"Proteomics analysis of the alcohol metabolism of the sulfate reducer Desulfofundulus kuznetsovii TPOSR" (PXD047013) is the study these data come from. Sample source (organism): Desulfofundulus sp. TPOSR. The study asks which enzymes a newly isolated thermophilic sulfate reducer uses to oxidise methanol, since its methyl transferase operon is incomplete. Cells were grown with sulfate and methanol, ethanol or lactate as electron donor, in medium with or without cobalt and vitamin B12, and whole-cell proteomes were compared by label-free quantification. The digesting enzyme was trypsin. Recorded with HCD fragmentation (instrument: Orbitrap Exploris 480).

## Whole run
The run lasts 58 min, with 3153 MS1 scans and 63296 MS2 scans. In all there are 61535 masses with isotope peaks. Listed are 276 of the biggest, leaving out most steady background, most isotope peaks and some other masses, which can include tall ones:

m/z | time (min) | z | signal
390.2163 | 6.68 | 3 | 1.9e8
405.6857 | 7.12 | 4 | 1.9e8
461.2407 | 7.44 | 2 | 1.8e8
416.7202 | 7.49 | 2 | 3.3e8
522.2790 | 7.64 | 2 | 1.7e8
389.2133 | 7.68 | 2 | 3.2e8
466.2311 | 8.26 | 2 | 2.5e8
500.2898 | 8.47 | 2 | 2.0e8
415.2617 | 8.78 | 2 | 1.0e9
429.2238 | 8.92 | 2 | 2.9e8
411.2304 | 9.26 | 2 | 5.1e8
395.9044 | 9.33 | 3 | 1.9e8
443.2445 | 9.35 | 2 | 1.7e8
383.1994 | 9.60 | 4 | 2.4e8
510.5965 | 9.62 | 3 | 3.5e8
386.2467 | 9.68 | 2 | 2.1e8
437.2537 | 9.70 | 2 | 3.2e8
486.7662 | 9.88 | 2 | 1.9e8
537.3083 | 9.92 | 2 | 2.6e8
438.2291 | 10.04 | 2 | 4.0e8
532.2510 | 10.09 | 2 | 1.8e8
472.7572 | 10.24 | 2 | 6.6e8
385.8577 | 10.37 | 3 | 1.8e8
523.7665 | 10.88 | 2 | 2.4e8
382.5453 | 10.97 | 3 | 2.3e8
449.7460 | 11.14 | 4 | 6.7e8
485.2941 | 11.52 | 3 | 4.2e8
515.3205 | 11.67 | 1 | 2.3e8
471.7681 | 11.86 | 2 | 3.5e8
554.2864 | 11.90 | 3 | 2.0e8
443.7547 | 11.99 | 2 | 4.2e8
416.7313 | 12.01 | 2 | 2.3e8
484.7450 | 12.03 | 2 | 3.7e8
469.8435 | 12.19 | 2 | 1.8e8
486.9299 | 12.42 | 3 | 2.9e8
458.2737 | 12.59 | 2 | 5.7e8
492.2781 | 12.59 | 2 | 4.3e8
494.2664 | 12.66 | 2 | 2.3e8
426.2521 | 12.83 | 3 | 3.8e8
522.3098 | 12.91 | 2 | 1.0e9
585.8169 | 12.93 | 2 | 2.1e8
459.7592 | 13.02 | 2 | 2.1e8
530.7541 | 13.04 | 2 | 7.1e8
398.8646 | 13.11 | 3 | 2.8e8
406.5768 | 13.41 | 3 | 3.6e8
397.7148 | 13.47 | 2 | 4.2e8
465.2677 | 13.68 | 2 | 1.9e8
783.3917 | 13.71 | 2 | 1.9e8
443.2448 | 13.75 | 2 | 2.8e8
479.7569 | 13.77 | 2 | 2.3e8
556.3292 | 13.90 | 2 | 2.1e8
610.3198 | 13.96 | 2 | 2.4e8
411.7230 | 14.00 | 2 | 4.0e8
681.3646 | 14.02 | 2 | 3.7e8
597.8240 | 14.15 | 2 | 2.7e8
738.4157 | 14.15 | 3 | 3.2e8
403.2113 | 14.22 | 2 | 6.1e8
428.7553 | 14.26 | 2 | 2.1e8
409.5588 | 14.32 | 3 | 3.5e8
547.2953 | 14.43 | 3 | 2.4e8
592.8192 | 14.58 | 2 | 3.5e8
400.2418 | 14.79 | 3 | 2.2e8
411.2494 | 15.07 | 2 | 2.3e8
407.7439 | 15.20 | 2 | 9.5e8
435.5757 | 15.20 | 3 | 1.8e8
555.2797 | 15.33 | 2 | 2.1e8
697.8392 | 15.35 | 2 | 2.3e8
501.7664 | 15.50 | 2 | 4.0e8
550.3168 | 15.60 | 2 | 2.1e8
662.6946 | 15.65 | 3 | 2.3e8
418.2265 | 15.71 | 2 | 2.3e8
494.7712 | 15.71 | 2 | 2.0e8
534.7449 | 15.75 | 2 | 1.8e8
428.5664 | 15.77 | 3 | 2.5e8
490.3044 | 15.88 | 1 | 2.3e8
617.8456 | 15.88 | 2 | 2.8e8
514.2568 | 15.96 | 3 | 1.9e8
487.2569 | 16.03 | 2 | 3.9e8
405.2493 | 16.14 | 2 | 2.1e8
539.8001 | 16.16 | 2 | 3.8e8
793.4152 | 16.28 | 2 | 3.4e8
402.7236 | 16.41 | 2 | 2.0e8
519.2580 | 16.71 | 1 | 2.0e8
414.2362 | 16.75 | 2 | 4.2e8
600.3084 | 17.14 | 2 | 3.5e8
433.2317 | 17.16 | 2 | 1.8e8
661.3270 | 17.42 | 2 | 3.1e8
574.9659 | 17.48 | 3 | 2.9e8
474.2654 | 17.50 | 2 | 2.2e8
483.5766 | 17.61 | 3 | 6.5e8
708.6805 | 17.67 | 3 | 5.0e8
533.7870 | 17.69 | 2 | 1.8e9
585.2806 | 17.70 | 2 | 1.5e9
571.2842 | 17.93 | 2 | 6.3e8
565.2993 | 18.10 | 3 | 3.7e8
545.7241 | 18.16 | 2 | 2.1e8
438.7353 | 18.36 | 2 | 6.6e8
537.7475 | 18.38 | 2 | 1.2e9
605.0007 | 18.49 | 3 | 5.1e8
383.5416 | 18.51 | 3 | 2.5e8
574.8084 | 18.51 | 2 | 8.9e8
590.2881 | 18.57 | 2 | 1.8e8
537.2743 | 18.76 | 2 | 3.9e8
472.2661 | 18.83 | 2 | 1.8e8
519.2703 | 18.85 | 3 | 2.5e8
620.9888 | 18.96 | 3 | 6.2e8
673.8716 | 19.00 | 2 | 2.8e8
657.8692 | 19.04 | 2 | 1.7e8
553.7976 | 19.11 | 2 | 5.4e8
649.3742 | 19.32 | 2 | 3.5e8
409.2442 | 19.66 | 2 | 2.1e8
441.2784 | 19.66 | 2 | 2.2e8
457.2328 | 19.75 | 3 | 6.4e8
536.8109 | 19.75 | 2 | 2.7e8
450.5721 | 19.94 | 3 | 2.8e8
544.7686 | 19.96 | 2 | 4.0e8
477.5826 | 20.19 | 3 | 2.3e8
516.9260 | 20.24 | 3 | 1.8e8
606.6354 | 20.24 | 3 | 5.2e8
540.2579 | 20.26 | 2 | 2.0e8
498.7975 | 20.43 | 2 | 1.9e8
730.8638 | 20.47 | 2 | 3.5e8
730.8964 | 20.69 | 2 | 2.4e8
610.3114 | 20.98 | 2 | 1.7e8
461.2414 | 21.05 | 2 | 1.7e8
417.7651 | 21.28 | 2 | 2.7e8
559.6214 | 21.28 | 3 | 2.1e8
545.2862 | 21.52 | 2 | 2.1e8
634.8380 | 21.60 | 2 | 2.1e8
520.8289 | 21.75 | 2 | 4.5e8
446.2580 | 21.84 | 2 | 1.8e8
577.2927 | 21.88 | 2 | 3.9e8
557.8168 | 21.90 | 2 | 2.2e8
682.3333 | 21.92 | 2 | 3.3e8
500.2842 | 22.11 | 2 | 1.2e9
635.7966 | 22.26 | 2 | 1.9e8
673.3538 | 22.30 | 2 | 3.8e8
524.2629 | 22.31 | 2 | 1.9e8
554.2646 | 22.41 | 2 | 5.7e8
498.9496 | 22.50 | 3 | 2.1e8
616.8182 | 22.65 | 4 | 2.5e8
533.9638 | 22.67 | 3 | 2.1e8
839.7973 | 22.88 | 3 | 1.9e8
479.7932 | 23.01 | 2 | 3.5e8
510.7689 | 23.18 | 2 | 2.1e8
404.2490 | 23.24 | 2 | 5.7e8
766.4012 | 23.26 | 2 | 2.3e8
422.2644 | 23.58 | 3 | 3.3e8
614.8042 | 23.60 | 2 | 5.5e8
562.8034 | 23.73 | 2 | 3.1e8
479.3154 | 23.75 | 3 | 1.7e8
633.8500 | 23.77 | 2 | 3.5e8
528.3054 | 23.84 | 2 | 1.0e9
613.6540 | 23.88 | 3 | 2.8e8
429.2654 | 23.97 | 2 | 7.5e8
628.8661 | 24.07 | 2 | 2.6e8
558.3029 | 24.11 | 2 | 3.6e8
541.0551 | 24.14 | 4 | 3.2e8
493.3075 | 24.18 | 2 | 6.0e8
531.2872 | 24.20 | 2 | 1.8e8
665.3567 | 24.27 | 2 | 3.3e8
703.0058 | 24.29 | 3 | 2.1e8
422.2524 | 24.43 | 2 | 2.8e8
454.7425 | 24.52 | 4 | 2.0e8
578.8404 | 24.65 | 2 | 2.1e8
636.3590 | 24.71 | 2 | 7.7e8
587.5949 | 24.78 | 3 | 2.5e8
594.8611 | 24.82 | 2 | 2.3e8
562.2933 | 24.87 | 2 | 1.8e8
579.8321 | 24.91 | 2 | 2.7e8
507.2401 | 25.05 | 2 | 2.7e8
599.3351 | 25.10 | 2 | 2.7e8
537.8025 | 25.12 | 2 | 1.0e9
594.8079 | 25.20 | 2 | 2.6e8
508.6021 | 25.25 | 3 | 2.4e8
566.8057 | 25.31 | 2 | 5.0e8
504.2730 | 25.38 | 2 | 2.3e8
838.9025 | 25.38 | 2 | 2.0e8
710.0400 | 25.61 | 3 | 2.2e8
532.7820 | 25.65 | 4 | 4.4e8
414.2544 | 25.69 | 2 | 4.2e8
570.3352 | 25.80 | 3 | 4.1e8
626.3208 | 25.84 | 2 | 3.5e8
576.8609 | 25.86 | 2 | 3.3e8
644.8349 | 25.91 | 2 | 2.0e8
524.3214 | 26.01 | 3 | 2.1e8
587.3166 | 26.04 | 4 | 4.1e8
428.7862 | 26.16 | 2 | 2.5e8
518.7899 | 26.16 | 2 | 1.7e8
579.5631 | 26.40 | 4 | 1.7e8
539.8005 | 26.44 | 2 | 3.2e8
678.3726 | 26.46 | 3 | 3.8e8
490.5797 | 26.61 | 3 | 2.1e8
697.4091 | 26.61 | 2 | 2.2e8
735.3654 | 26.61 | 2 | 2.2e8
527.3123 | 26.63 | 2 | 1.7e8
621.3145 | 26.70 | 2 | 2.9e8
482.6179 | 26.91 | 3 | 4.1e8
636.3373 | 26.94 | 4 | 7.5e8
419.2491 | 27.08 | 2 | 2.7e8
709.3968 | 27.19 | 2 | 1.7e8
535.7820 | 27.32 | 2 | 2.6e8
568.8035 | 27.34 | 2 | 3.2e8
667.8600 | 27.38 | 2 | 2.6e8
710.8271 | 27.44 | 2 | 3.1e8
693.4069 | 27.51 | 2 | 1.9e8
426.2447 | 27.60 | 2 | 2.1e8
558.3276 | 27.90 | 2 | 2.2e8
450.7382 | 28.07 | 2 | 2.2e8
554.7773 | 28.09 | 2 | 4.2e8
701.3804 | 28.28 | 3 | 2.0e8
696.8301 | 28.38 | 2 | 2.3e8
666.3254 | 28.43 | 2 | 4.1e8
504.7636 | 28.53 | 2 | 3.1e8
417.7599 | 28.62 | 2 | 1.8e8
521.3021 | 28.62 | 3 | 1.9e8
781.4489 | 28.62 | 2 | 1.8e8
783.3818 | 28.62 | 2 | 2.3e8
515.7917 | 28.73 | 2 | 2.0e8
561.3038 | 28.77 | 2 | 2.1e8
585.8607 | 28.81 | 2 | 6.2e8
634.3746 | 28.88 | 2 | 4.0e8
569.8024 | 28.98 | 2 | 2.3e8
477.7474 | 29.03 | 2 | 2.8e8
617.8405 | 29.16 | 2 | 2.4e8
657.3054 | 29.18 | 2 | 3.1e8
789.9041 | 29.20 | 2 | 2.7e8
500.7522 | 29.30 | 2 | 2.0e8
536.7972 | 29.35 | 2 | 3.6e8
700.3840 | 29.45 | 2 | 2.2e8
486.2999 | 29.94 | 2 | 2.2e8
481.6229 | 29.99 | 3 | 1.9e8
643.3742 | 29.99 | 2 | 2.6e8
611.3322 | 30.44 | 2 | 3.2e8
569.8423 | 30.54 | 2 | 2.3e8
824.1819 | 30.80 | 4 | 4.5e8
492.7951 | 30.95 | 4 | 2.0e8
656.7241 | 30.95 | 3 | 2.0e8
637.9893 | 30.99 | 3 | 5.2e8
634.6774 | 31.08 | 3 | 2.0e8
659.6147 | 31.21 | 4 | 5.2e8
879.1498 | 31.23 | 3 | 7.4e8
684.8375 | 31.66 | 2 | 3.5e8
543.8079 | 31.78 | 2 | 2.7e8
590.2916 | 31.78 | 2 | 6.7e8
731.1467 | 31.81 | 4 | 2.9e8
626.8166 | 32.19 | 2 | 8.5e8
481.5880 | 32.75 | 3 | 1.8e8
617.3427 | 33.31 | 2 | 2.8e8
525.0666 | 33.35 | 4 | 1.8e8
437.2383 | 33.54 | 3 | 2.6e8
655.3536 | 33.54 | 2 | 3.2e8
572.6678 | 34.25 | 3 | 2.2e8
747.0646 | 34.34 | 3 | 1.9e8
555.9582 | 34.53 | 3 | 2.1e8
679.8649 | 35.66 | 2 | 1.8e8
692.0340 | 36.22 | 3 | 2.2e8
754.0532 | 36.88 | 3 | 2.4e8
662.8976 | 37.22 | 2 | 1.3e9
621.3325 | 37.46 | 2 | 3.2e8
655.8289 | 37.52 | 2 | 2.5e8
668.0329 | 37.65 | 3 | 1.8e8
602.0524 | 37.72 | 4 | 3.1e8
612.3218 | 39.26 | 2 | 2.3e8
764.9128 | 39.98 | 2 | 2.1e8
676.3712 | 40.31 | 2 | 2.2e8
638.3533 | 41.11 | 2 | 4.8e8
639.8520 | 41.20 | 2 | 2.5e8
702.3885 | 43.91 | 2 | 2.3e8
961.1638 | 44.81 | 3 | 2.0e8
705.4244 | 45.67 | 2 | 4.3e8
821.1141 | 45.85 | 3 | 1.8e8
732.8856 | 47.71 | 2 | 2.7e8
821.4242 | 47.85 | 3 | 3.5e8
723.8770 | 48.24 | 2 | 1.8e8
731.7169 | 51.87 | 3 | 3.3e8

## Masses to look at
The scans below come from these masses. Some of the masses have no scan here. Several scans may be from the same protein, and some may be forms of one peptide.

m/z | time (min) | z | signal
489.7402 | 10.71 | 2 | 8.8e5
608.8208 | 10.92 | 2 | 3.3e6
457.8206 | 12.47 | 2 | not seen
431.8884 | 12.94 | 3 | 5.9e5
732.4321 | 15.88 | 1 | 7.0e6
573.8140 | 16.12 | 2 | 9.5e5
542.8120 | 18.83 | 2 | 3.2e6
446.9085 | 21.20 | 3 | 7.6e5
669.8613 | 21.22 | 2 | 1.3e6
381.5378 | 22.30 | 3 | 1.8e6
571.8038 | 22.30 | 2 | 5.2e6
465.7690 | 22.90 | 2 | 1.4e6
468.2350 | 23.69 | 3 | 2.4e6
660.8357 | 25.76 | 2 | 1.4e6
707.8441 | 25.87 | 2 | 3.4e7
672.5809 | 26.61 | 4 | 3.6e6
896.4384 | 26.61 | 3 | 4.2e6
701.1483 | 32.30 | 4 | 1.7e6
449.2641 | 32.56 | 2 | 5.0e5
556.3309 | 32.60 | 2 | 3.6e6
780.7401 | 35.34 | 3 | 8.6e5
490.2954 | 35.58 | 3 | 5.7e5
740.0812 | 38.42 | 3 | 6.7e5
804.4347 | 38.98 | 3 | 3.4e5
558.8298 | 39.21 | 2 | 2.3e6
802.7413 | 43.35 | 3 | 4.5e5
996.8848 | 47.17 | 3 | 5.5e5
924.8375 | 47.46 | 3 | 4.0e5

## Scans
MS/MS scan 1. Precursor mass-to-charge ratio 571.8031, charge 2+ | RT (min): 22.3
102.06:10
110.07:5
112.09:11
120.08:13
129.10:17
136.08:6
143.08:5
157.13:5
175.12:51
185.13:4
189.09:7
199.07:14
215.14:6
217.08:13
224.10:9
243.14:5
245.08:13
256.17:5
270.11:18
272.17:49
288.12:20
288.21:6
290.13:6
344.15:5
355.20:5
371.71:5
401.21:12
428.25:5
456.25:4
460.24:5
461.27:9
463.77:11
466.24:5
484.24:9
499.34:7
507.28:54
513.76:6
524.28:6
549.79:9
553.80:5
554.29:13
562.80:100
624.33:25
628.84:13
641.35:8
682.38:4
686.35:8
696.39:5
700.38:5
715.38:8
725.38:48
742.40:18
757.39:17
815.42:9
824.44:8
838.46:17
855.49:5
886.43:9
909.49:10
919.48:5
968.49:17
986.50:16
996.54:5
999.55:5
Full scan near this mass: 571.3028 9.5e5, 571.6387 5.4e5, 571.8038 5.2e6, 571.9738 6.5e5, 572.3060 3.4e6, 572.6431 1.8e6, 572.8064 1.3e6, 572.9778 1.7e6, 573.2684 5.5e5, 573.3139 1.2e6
Putative IDs:
1) AALEALDADPR picked at isotope +1 0.99
Fragment annotation: 175.12 = y1, 272.17 = y2, 757.39 = y7, 112.09 = R-NH3 immonium, 102.06 = E immonium, 886.43 = y8, 686.35 = y6, 143.08 = b2, 256.17 = b3, 456.25 = b5

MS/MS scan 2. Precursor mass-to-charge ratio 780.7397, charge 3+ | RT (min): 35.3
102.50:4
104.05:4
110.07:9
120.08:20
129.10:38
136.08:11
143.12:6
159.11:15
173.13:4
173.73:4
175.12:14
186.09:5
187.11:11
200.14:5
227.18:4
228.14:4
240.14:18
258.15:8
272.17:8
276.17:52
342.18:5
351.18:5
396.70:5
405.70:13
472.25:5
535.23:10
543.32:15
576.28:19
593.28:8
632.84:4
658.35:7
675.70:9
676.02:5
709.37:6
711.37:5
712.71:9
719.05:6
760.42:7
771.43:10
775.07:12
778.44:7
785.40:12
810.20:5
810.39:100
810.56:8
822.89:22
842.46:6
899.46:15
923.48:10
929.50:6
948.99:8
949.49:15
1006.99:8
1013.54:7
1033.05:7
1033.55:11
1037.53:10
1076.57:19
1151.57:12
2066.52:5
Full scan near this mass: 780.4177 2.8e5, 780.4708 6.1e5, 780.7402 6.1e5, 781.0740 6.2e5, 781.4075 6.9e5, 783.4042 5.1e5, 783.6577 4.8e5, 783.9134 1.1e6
Putative IDs:
1) SVEKVDISAFINNLPHGQDTR 0.99
Fragment annotation: 810.39 = y7, 276.17 = y2, 120.08 = F immonium, 1076.57 = b10, 576.28 = y5, 240.14 = internal EK-H2O, 543.32 = b5, 899.46 = y16 2+, 949.49 = y17 2+ M+1, 159.11 = a2, 175.12 = y1, 405.70 = y7 2+, 775.07 = precursor-NH3 3+, 1151.57 = y10, 785.40 = y14 2+, 1033.55 = b19 2+ M+1, 187.11 = b2, 535.23 = internal PHGQD, 923.48 = y8, 771.43 = b7, 1037.53 = y9, 110.07 = H immonium, 258.15 = internal EK, 948.99 = y17 2+, 1033.05 = b19 2+, 658.35 = b6, 929.50 = b9, 709.37 = b13 2+, 342.18 = internal INN, 186.09 = internal GQ, 472.25 = internal EKVD, 396.70 = y7-H2O 2+, 200.14 = internal IN-CO, 228.14 = internal IN, 632.84 = y11 2+

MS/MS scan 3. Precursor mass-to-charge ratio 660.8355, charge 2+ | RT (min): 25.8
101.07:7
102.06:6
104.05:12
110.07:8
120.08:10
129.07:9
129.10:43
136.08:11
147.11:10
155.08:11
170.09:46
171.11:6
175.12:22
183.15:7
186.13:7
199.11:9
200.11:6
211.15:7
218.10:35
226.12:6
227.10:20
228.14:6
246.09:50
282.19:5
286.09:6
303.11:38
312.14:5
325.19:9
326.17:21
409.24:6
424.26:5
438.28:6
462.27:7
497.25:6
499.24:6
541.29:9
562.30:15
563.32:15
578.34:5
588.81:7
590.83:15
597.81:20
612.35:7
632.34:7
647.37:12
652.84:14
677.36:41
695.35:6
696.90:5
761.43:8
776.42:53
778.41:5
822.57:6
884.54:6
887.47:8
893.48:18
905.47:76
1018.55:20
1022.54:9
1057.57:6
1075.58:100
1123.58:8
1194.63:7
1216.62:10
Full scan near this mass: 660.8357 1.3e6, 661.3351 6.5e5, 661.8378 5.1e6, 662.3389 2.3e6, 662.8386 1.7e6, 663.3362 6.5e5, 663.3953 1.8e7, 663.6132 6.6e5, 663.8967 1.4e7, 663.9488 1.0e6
Putative IDs:
1) NMGLEVNTSSLR 0.99
Fragment annotation: 1075.58 = y10, 905.47 = y8, 776.42 = y7, 246.09 = b2, 677.36 = y6, 303.11 = b3, 218.10 = a2, 175.12 = y1, 1018.55 = y9, 563.32 = y5, 104.05 = M immonium, 887.47 = y8-H2O, 462.27 = y4, 286.09 = b3-NH3, 102.06 = E immonium, 1057.57 = y10-H2O, 171.11 = internal GL

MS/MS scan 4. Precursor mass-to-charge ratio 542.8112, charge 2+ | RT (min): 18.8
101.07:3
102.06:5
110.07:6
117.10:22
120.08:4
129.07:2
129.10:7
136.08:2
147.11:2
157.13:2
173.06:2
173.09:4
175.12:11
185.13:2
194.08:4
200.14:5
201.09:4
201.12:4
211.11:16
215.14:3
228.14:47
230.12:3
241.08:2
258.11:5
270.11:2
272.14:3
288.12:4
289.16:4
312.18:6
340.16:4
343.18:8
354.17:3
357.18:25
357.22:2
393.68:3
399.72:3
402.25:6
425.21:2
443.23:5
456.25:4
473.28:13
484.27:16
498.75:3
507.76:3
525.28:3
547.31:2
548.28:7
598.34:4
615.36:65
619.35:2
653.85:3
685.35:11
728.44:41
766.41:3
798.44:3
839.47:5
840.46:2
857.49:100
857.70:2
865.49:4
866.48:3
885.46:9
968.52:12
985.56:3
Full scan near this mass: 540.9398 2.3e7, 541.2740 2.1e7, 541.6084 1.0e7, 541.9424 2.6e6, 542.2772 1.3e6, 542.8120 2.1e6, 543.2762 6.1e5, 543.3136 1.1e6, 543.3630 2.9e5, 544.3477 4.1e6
Putative IDs:
1) VQEIAAAINR 0.99
Fragment annotation: 857.49 = y8, 615.36 = y6, 228.14 = b2, 728.44 = y7, 357.18 = b3, 211.11 = b2-NH3, 484.27 = y9-H2O 2+, 473.28 = y4, 968.52 = y9-NH3, 175.12 = y1, 402.25 = y3, 258.11 = internal QE, 839.47 = y8-H2O, 102.06 = E immonium, 200.14 = a2, 289.16 = y2, 598.34 = y6-NH3, 340.16 = b3-NH3, 230.12 = internal QE-CO, 272.14 = y2-NH3, 101.07 = Q immonium, 985.56 = y9, 840.46 = y8-NH3, 157.13 = internal IA-CO, 185.13 = internal IA

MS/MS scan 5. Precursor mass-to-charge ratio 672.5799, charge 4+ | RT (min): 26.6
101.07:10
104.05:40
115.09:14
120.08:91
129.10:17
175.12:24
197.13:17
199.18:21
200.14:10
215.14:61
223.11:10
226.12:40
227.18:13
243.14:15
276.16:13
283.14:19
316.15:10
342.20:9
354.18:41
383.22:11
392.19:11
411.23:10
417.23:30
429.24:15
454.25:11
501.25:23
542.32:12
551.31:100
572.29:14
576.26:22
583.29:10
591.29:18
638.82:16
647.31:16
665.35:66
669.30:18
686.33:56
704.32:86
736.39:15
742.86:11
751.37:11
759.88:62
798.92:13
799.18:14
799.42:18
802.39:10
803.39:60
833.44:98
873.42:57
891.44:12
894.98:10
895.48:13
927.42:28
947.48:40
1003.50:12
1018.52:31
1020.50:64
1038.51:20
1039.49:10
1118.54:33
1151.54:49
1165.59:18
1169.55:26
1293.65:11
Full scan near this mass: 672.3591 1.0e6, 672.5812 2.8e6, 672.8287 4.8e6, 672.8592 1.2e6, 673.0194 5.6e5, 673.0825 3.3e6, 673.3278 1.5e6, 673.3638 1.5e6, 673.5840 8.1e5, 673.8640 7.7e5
Putative IDs:
1) ELAASHPNAFMPQQFANPANPAAHR 0.99
Fragment annotation: 551.31 = y5, 833.44 = y8, 120.08 = F immonium, 665.35 = y6, 1020.50 = b10-H2O, 759.88 = y14 2+, 215.14 = a2, 873.42 = b9-H2O, 686.33 = internal PQQFAN, 1151.54 = b11-H2O, 354.18 = internal PQQ, 226.12 = internal PQ, 104.05 = M immonium, 947.48 = y9, 1018.52 = y10, 417.23 = y8 2+, 1169.55 = b11, 175.12 = y1, 501.25 = y10-NH3 2+, 1038.51 = b10, 283.14 = internal PNA, 591.29 = b6-H2O, 1165.59 = y11, 638.82 = y12-NH3 2+, 736.39 = y7, 243.14 = b2, 572.29 = internal PQQFA, 276.16 = y5 2+, 891.44 = b9, 1293.65 = y12, 751.37 = y14-NH3 2+, 454.25 = y4, 383.22 = y3, 101.07 = Q immonium, 802.39 = b8-H2O, 583.29 = y11 2+

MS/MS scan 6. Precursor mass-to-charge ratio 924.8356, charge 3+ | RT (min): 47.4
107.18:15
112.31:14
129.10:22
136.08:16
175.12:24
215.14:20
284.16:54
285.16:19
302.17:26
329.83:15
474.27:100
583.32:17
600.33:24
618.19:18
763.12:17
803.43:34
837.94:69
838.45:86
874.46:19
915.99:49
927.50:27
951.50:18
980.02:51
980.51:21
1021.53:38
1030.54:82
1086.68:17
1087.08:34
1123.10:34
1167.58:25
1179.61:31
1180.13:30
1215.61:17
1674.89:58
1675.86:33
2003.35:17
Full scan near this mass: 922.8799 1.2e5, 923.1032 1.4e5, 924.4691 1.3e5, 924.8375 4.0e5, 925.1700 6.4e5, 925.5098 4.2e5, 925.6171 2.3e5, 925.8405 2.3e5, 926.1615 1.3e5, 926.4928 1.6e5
Putative IDs:
1) STLLNALTGAGVPAEDKLFATLDPTTR 0.99
Fragment annotation: 474.27 = y4, 1030.54 = y20 2+, 837.94 = y15 2+, 1674.89 = y15, 284.16 = b3-H2O, 980.02 = y19 2+, 915.99 = y17 2+, 1021.53 = y9, 803.43 = y7, 1087.08 = y21 2+, 1179.61 = y23 2+, 302.17 = b3, 600.33 = b6, 175.12 = y1, 215.14 = internal TL, 874.46 = y8, 951.50 = y18 2+, 583.32 = b6-NH3

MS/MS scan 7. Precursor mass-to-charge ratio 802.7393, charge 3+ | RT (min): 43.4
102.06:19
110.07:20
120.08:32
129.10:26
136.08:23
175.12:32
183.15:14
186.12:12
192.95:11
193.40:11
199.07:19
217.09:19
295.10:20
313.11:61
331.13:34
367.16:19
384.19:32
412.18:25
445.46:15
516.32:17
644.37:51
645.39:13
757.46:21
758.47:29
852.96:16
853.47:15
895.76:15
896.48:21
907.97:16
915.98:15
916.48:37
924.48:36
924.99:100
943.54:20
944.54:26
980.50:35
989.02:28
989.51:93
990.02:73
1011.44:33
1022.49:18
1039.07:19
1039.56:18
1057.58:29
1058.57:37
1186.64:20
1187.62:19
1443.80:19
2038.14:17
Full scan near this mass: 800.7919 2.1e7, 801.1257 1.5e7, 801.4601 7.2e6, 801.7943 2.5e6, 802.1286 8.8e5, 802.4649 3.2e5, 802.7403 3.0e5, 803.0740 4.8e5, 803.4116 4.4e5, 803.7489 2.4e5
Putative IDs:
1) ESNVEGSFLEKENWLQVLER 0.99
Fragment annotation: 313.11 = b3-H2O, 644.37 = y5, 924.48 = y15 2+, 980.50 = y16-NH3 2+, 331.13 = b3, 175.12 = y1, 120.08 = F immonium, 1057.58 = y8, 989.02 = y16 2+, 412.18 = b4-H2O, 757.46 = y6, 943.54 = y7, 1186.64 = y9, 102.06 = a1, 199.07 = b2-H2O, 217.09 = b2, 1039.56 = y8-H2O, 516.32 = y4, 915.98 = y15-NH3 2+

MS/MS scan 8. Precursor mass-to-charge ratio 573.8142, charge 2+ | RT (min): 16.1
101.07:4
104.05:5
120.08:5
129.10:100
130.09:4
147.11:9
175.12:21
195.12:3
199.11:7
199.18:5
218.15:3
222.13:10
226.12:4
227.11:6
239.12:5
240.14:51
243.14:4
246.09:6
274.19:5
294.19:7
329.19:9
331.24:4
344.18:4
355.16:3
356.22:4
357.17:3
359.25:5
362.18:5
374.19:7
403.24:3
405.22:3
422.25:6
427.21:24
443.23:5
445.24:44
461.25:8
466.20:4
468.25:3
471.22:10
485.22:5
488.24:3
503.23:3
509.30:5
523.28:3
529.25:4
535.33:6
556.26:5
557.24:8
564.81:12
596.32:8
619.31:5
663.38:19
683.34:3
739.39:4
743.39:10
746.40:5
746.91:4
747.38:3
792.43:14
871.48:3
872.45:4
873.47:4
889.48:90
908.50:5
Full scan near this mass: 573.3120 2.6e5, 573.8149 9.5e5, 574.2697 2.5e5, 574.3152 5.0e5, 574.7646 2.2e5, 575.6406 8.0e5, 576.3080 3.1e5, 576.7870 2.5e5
Putative IDs:
1) EKPEGALQFK 0.99
Fragment annotation: 129.10 = y1-H2O, 889.48 = y8, 240.14 = b2-H2O, 445.24 = y8 2+, 663.38 = y6, 792.43 = y7, 564.81 = precursor-H2O 2+, 147.11 = y1, 199.11 = internal PE-CO, 294.19 = y2, 422.25 = y3, 227.11 = internal PE, 535.33 = y4, 509.30 = y9 2+, 120.08 = F immonium, 101.07 = Q immonium, 872.45 = y8-NH3, 130.09 = y1-NH3, 468.25 = internal PEGAL, 405.22 = y3-NH3, 355.16 = internal PEGA, 871.48 = y8-H2O

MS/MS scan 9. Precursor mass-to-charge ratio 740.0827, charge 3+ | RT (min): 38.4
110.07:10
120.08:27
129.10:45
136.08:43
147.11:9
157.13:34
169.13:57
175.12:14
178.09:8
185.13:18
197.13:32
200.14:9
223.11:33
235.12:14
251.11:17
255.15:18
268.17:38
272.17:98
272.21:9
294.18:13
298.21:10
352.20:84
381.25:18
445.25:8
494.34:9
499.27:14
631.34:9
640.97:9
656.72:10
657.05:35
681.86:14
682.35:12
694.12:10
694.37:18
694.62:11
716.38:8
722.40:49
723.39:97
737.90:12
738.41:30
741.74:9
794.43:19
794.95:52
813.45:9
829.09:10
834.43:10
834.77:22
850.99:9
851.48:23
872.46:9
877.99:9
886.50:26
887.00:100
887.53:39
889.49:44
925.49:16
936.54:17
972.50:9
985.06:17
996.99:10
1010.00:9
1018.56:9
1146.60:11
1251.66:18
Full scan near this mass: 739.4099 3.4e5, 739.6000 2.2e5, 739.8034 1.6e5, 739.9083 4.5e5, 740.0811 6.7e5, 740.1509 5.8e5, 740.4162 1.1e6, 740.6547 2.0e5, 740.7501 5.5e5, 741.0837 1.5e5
Against scan 8, the neutral mass is about 1071.61 Da heavier. Recurring here: that scan's y1, y2, y8 and y8 2+.
Putative IDs:
1) YSPVAILLTNEKPEGALQFK 0.99
Fragment annotation: 129.10 = y1-H2O, 889.49 = y8, 136.08 = Y immonium, 268.17 = y4 2+, 223.11 = a2, 120.08 = F immonium, 886.50 = y16 2+, 794.43 = y14 2+, 381.25 = internal PVAI, 251.11 = b2, 294.18 = y2, 737.90 = y13 2+, 1146.60 = y10, 298.21 = internal AIL, 656.72 = y18 3+, 877.99 = y16-NH3 2+, 872.46 = y8-NH3, 850.99 = y15 2+, 631.34 = b6, 147.11 = y1, 494.34 = internal PVAIL, 445.25 = y8 2+

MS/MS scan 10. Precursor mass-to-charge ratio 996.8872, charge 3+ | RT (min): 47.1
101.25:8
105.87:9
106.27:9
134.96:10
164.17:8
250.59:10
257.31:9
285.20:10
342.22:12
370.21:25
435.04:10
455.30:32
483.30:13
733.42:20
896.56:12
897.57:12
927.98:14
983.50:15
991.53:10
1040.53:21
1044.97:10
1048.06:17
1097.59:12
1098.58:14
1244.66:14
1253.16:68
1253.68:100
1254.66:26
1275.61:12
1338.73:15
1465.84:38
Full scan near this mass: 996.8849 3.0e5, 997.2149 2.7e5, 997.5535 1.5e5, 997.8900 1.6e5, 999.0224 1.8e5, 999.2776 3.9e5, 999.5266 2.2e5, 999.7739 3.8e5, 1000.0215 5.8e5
Putative IDs:
1) AAGLGLPTIVLQSGEDPHYTAPVLADIIR picked at isotope +1 0.60
Fragment annotation: 1253.16 = y23 2+, 1465.84 = y13, 455.30 = a6, 370.21 = b5, 733.42 = y13 2+, 1048.06 = y19 2+, 1244.66 = y23-NH3 2+, 483.30 = b6, 1097.59 = y20 2+, 896.56 = y8, 342.22 = y6-NH3 2+

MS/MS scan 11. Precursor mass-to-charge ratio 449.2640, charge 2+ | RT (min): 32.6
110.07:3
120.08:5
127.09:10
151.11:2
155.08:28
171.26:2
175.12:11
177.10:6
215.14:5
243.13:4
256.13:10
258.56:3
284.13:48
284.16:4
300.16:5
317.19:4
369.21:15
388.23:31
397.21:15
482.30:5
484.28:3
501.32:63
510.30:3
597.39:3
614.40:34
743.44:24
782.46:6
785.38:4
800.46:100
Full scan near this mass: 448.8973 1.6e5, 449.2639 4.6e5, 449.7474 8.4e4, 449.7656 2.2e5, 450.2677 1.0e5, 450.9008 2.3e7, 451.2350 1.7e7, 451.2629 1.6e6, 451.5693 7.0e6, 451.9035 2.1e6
Putative IDs:
1) PGEILAAAR 0.99
Fragment annotation: 800.46 = y8, 501.32 = y5, 284.13 = b3, 614.40 = y6, 388.23 = y4, 155.08 = b2, 743.44 = y7, 397.21 = b4, 369.21 = a4, 175.12 = y1, 256.13 = a3, 127.09 = a2, 782.46 = y8-H2O, 482.30 = a5, 215.14 = internal EI-CO, 317.19 = y3, 243.13 = internal EI, 510.30 = b5

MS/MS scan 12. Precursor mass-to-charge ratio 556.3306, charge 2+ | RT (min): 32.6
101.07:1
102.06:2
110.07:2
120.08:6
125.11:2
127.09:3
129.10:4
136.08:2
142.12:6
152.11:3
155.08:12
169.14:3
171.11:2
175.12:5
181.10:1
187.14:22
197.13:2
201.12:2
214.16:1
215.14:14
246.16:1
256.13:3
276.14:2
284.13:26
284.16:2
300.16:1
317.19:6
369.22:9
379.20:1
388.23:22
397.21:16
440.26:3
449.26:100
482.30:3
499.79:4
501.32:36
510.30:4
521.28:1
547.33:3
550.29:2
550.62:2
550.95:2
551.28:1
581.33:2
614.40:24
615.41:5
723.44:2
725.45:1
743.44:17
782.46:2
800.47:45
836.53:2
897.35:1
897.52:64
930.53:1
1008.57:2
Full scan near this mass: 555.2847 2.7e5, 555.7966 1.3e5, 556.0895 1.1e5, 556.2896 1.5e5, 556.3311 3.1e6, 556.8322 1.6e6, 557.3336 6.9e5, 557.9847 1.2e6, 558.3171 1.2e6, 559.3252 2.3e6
Compared with scan 11, this peptide measures about 214.13 Da heavier. Shared peaks include scan 11's y1, y3, y4, y5, y6, y7 and y8. Moved by the same mass: that scan's b2 to 369.22 (b4 here).
Putative IDs:
1) LTPGEILAAAR 0.99
Fragment annotation: 449.26 = y9 2+, 897.52 = y9, 800.47 = y8, 501.32 = y5, 284.13 = internal PGE, 614.40 = y6, 388.23 = y4, 187.14 = a2, 743.44 = y7, 397.21 = internal PGEI, 215.14 = b2, 155.08 = internal PG, 369.22 = b4, 317.19 = y3, 175.12 = y1, 510.30 = internal PGEIL, 499.79 = y10 2+, 127.09 = internal PG-CO, 256.13 = internal TPG, 440.26 = y9-H2O 2+, 547.33 = precursor-H2O 2+, 581.33 = internal PGEILA, 782.46 = y8-H2O, 102.06 = E immonium, 197.13 = b2-H2O, 246.16 = y2

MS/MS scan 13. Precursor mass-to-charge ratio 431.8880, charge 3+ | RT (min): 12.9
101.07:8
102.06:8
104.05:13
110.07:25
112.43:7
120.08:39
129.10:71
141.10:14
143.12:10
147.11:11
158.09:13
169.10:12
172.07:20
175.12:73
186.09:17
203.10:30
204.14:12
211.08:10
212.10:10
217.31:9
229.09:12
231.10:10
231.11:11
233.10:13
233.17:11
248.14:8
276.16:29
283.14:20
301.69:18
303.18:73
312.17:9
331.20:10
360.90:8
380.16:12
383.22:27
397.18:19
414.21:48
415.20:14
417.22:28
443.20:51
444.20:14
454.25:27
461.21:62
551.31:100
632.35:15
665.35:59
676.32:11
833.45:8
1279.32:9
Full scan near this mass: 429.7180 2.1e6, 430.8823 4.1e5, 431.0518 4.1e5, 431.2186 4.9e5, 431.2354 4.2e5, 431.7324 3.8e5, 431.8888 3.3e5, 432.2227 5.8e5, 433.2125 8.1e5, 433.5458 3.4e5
Relative to scan 5, the neutral mass is about 1393.65 Da lighter. The peaks in common include scan 5's y1, y3, y4, y5, y5 2+, y6, y8 and y8 2+.
Putative IDs:
1) QFANPANPAAHR 0.99
Fragment annotation: 551.31 = y5, 175.12 = y1, 461.21 = b4, 665.35 = y6, 443.20 = b4-H2O, 120.08 = F immonium, 276.16 = y5 2+, 417.22 = y8 2+, 383.22 = y3, 454.25 = y4, 110.07 = H immonium, 283.14 = internal ANP, 397.18 = internal NPAN, 186.09 = internal AN, 141.10 = internal PA-CO, 158.09 = y1-NH3, 169.10 = internal PA, 212.10 = internal NP, 312.17 = y2, 248.14 = a2, 833.45 = y8, 101.07 = a1

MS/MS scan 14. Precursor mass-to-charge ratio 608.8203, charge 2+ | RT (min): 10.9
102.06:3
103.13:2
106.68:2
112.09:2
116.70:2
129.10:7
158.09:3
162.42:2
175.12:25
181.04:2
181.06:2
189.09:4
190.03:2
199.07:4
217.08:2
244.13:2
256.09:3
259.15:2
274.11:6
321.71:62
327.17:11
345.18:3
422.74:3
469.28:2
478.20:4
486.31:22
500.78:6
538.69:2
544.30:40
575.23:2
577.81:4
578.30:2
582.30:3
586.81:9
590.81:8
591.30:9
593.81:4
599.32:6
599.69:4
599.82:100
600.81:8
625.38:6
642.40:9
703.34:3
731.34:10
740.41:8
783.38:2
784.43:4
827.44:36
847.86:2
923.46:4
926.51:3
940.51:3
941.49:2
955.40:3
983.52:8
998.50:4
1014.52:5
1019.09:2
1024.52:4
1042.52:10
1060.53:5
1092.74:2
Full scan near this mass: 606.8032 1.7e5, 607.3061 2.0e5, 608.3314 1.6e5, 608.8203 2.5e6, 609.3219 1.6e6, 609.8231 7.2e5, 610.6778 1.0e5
Putative IDs:
1) ESGVSDRPLTR 0.99
Fragment annotation: 599.82 = precursor-H2O 2+, 321.71 = y5 2+, 544.30 = y10 2+, 827.44 = y7-NH3, 175.12 = y1, 486.31 = y4, 731.34 = b7, 1042.52 = b10, 642.40 = y5, 983.52 = y9-NH3, 740.41 = y6-NH3, 500.78 = y9 2+, 274.11 = b3, 625.38 = y5-NH3, 1024.52 = b10-H2O, 189.09 = a2, 199.07 = b2-H2O, 923.46 = b9-H2O, 926.51 = y8-NH3, 102.06 = a1, 703.34 = a7, 158.09 = y1-NH3, 422.74 = y7 2+, 256.09 = b3-H2O, 112.09 = R-NH3 immonium, 469.28 = y4-NH3, 217.08 = b2, 575.23 = b6, 244.13 = internal SGV

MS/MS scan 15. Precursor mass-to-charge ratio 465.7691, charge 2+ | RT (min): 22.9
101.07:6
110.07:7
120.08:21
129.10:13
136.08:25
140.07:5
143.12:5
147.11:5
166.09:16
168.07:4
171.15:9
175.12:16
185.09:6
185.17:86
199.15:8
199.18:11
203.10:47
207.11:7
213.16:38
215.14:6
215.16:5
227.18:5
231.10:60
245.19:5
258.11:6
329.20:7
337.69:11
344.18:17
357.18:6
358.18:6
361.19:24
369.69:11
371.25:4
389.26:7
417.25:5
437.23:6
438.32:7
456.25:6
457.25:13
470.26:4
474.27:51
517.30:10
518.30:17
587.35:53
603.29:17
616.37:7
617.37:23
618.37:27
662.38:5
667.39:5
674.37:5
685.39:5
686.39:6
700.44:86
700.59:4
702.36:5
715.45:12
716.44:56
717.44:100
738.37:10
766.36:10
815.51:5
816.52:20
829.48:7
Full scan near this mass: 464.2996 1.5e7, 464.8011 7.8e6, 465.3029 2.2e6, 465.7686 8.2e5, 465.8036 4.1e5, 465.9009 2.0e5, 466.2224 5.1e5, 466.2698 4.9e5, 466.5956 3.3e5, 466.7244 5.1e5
Putative IDs:
1) TELLIGER 0.99
Fragment annotation: 700.44 = y6, 231.10 = b2, 587.35 = y5, 474.27 = y4, 203.10 = a2, 361.19 = y3, 344.18 = b3, 175.12 = y1, 829.48 = y7

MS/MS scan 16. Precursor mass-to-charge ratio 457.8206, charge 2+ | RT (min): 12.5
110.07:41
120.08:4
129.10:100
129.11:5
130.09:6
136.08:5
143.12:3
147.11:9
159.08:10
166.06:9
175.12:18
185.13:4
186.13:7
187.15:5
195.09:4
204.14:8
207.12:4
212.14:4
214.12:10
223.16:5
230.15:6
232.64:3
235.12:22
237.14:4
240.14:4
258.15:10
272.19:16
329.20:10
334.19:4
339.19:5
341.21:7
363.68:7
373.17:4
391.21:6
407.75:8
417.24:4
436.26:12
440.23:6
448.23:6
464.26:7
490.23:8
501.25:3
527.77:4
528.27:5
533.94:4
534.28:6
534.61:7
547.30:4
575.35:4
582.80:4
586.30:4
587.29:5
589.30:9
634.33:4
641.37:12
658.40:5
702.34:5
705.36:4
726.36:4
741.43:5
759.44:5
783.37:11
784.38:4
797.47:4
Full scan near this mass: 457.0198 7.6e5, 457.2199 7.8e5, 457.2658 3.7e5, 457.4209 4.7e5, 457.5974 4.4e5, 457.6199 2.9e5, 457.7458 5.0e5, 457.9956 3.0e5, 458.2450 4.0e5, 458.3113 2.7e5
Putative IDs: not identified

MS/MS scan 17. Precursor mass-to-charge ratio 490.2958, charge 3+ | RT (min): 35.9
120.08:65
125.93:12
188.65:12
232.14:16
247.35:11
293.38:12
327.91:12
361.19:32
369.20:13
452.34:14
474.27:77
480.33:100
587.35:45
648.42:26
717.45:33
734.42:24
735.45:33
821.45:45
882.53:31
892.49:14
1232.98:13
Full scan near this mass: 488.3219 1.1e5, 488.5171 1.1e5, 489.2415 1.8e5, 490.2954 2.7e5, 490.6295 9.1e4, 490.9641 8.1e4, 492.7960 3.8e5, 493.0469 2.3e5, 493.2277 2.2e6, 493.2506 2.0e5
Putative IDs:
1) RIPLPASFILEGR 0.99
Fragment annotation: 480.33 = b4, 474.27 = y4, 120.08 = F immonium, 821.45 = y7, 587.35 = y5, 735.45 = b7, 717.45 = b7-H2O, 361.19 = y3, 882.53 = b8, 648.42 = b6, 734.42 = y6, 232.14 = y2, 892.49 = y8, 452.34 = a4

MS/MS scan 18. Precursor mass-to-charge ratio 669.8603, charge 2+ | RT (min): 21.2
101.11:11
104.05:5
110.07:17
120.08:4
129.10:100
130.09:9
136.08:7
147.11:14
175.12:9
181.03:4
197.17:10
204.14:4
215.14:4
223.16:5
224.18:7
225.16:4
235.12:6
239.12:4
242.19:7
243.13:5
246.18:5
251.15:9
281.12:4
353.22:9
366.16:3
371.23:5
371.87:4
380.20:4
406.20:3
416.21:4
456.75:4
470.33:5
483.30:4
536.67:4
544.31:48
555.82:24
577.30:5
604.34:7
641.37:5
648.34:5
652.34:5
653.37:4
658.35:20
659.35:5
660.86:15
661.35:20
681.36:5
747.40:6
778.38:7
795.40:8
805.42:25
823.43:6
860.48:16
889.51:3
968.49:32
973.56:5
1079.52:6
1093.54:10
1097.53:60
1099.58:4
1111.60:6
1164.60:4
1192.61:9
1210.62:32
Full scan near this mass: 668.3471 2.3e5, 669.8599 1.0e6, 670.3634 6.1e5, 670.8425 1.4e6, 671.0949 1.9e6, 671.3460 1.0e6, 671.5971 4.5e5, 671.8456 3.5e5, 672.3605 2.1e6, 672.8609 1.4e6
Putative IDs:
1) KLEYFNPGGSVK 0.99
Fragment annotation: 129.10 = y1-H2O, 1097.53 = y10, 544.31 = y6, 1210.62 = y11, 968.49 = y9, 805.42 = y8, 661.35 = precursor-NH3 2+, 658.35 = y7, 660.86 = precursor-H2O 2+, 147.11 = y1, 101.11 = a1, 1093.54 = b10, 1192.61 = b11, 130.09 = y1-NH3, 353.22 = b3-H2O, 795.40 = b6, 136.08 = Y immonium, 778.38 = b6-NH3, 242.19 = b2, 224.18 = b2-H2O, 1079.52 = y10-H2O, 243.13 = internal LE, 371.23 = b3, 681.36 = b5, 246.18 = y2, 225.16 = b2-NH3, 215.14 = internal LE-CO, 653.37 = a5, 120.08 = F immonium, 406.20 = internal LEY

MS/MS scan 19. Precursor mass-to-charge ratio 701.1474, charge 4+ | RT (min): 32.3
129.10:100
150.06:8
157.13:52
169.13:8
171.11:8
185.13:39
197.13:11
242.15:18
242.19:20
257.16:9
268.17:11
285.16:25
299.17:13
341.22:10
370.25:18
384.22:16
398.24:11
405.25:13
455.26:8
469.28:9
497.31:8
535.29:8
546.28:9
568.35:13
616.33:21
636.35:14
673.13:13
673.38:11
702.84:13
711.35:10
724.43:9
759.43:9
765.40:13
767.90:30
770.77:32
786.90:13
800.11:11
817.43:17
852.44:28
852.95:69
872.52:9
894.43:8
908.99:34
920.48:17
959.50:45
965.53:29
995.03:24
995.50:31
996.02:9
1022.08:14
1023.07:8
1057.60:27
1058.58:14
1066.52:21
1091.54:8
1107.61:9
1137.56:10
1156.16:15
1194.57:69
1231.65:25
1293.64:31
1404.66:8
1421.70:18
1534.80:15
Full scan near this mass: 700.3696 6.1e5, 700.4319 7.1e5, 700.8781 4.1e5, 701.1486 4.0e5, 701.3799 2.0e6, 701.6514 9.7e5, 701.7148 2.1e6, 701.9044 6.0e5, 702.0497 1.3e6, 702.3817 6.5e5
Putative IDs:
1) LKYSPVAILLTNEKPEGALQFKEGR 0.90
Fragment annotation: 908.99 = y16 2+, 770.77 = y21 3+, 965.53 = y17 2+, 852.44 = y15 2+, 1057.60 = y19 2+, 1231.65 = y11, 616.33 = y11 2+, 242.19 = b2, 636.35 = y5, 1022.08 = y18 2+, 405.25 = b3, 268.17 = internal PVA, 872.52 = b8, 759.43 = b7
Looks chimeric with: LAGGVAVIQVGAATETEMKEK, 3+, precursor 701.38. Ions: 185.13 = b2, 242.15 = b3, 299.17 = b4, 398.24 = b5, 469.28 = b6, 535.29 = y4, 568.35 = b7, 894.43 = y7, 1066.52 = y9, 1137.56 = y10, 1194.57 = y11, 1293.64 = y12, 1421.70 = y13

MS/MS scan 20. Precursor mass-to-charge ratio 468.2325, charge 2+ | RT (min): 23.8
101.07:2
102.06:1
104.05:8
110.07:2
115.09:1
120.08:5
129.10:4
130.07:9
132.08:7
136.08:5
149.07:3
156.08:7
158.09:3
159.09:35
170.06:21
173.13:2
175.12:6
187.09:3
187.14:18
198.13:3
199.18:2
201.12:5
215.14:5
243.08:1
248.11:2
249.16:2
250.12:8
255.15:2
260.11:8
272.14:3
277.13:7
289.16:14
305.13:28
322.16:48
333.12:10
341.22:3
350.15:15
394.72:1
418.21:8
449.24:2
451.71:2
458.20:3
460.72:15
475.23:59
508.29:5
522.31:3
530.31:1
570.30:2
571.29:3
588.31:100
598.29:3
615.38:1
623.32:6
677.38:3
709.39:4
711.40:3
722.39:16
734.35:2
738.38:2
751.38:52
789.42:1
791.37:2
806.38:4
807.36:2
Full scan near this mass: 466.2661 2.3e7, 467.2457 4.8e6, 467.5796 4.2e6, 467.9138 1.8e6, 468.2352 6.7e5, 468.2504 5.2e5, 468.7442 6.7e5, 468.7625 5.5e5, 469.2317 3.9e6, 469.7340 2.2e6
Putative IDs: no confident match

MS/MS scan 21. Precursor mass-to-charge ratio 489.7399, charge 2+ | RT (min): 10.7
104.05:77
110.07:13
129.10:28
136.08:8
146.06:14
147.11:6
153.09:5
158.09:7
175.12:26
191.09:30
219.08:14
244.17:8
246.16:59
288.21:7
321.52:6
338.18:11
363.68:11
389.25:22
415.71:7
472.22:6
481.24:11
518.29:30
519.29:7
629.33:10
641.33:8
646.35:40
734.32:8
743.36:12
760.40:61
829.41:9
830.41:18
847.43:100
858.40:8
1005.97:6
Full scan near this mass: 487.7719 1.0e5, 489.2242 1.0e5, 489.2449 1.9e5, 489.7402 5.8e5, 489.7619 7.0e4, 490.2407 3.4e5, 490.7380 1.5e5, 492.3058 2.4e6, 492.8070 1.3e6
Putative IDs:
1) MSNQETLR 0.99
Fragment annotation: 847.43 = y7, 104.05 = M immonium, 760.40 = y6, 646.35 = y5, 518.29 = y4, 191.09 = a2, 175.12 = y1, 389.25 = y3, 830.41 = y7-NH3, 219.08 = b2, 743.36 = y6-NH3, 629.33 = y5-NH3, 829.41 = y7-H2O, 415.71 = y7-NH3 2+, 288.21 = y2, 158.09 = y1-NH3

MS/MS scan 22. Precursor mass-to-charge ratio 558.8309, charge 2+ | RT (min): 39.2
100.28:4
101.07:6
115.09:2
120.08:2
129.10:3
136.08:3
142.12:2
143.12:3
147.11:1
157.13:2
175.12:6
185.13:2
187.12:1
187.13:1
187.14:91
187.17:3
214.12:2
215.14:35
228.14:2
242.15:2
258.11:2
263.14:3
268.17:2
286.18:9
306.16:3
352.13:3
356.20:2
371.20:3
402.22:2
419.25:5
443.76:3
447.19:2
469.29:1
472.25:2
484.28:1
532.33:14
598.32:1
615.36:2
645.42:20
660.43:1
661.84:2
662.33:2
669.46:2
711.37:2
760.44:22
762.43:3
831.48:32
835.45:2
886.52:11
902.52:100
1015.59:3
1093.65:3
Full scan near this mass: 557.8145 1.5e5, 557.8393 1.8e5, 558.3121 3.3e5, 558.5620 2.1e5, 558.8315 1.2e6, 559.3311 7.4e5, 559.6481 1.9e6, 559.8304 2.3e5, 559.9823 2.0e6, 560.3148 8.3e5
Putative IDs:
1) TLAADILLMR 0.99
Fragment annotation: 902.52 = y8, 187.14 = a2, 215.14 = b2, 831.48 = y7, 760.44 = y6, 645.42 = y5, 532.33 = y4, 286.18 = b3, 175.12 = y1, 419.25 = y3, 306.16 = y2, 1015.59 = y9, 371.20 = internal LAAD, 472.25 = b5, 157.13 = internal LA-CO, 258.11 = internal AAD, 185.13 = internal LA, 402.22 = y3-NH3, 268.17 = b3-H2O

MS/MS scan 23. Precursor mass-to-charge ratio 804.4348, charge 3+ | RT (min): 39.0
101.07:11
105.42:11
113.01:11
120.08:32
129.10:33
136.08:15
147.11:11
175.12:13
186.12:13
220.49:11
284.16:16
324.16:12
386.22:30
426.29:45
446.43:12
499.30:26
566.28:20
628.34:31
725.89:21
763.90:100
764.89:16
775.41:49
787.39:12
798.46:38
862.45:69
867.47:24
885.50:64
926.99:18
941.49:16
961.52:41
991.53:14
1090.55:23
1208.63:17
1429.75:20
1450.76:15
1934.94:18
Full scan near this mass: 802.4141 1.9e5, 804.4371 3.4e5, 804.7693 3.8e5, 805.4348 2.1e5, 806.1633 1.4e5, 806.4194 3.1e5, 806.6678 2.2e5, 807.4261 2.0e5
Putative IDs:
1) GRVIPFQSPPELEVSFELPNR 0.99
Fragment annotation: 763.90 = y13 2+, 862.45 = y7, 885.50 = b8, 775.41 = y6, 426.29 = b4, 961.52 = y8, 798.46 = b7, 120.08 = F immonium, 628.34 = y5, 386.22 = y3, 499.30 = y4, 867.47 = b8-H2O, 1090.55 = y9, 725.89 = b13 2+, 566.28 = internal PPELE, 1429.75 = y12, 1208.63 = b11, 1450.76 = b13, 175.12 = y1, 324.16 = internal PPE, 101.07 = Q immonium

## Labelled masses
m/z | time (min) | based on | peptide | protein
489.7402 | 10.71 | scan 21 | MSNQETLR | Predicted ATPase of the ABC class (A0A1M6BNC2)
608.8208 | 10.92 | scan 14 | ESGVSDRPLTR | Predicted ATPase of the ABC class (A0A1M6BNC2)
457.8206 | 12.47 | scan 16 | unknown | -
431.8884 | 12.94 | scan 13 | QFANPANPAAHR | Cysteine synthase (A0A1M6JN86)
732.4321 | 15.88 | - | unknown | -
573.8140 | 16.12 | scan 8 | EKPEGALQFK | Uncharacterized conserved protein, DUF169 family (A0A1M6IIP1)
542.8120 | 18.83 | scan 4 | VQEIAAAINR | Predicted ATPase of the ABC class (A0A1M6BNC2)
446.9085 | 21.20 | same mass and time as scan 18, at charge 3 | KLEYFNPGGSVK | Cysteine synthase (A0A1M6JN86)
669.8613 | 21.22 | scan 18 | KLEYFNPGGSVK | Cysteine synthase (A0A1M6JN86)
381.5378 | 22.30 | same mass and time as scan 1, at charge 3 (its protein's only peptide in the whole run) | AALEALDADPR picked at isotope +1 | Haloacid dehalogenase superfamily, subfamily IA, variant 3 with third motif having DD or ED/haloacid dehalogenase superfamily, subfamily IA, variant 1 with third motif having Dx(3-4)D or Dx(3-4)E (A0A1M6HN82) (rests on one peptide)
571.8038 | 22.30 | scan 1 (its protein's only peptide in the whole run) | AALEALDADPR picked at isotope +1 | Haloacid dehalogenase superfamily, subfamily IA, variant 3 with third motif having DD or ED/haloacid dehalogenase superfamily, subfamily IA, variant 1 with third motif having Dx(3-4)D or Dx(3-4)E (A0A1M6HN82) (rests on one peptide)
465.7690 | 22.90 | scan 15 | TELLIGER | tRNA A37 threonylcarbamoyladenosine dehydratase (A0A1M6IE11)
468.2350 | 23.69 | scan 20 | unknown | -
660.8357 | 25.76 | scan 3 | NMGLEVNTSSLR | Histidinol-phosphatase (A0A1M6DLH7)
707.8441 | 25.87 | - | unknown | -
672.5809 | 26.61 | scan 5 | ELAASHPNAFMPQQFANPANPAAHR | Cysteine synthase (A0A1M6JN86)
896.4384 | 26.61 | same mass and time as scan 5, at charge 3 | ELAASHPNAFMPQQFANPANPAAHR | Cysteine synthase (A0A1M6JN86)
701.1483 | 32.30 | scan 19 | LKYSPVAILLTNEKPEGALQFKEGR | Uncharacterized conserved protein, DUF169 family (A0A1M6IIP1)
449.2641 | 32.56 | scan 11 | PGEILAAAR | Iron-only hydrogenase maturation protein HydE (A0A1M6ENJ0)
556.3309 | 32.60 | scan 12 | LTPGEILAAAR | Iron-only hydrogenase maturation protein HydE (A0A1M6ENJ0)
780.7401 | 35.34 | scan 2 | SVEKVDISAFINNLPHGQDTR | Predicted ATPase of the ABC class (A0A1M6BNC2)
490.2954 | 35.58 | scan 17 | RIPLPASFILEGR | Predicted ATPase of the ABC class (A0A1M6BNC2)
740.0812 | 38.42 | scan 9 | YSPVAILLTNEKPEGALQFK | Uncharacterized conserved protein, DUF169 family (A0A1M6IIP1)
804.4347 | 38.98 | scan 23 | GRVIPFQSPPELEVSFELPNR | Predicted ATPase of the ABC class (A0A1M6BNC2)
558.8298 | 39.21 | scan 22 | TLAADILLMR | Iron-only hydrogenase maturation protein HydE (A0A1M6ENJ0)
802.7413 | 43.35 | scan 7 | ESNVEGSFLEKENWLQVLER | Uncharacterized conserved protein, DUF169 family (A0A1M6IIP1)
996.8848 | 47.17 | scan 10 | AAGLGLPTIVLQSGEDPHYTAPVLADIIR picked at isotope +1 (uncertain) | Iron-only hydrogenase maturation protein HydE (A0A1M6ENJ0), if the peptide is right
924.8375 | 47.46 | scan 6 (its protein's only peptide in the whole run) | STLLNALTGAGVPAEDKLFATLDPTTR | hflX (rests on one peptide)

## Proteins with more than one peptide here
- Scans 2, 4, 14, 17, 21 and 23: 6 peptides of Predicted ATPase of the ABC class (SAMN02745219_00454, A0A1M6BNC2, Desulfofundulus thermosubterraneus). These scans cover residues 1-8, 208-239, 301-321, 453-465 and 553-562 of its 572 residues.
- Scans 5, 13 and 18: 3 peptides of Cysteine synthase (SAMN02745219_02664, A0A1M6JN86, Desulfofundulus thermosubterraneus). These scans cover residues 33-44 and 131-155 of its 306 residues.
- Scans 7, 8, 9 and 19: 4 peptides of Uncharacterized conserved protein, DUF169 family (SAMN02745219_02339, A0A1M6IIP1, Desulfofundulus thermosubterraneus). These scans cover residues 11-35 and 238-257 of its 264 residues.
- Scans 11, 12 and 22: 3 peptides of Iron-only hydrogenase maturation protein HydE (SAMN02745219_01260, A0A1M6ENJ0, Desulfofundulus thermosubterraneus). These scans cover residues 86-96 and 213-222 of its 354 residues. Scan 10 may belong here too.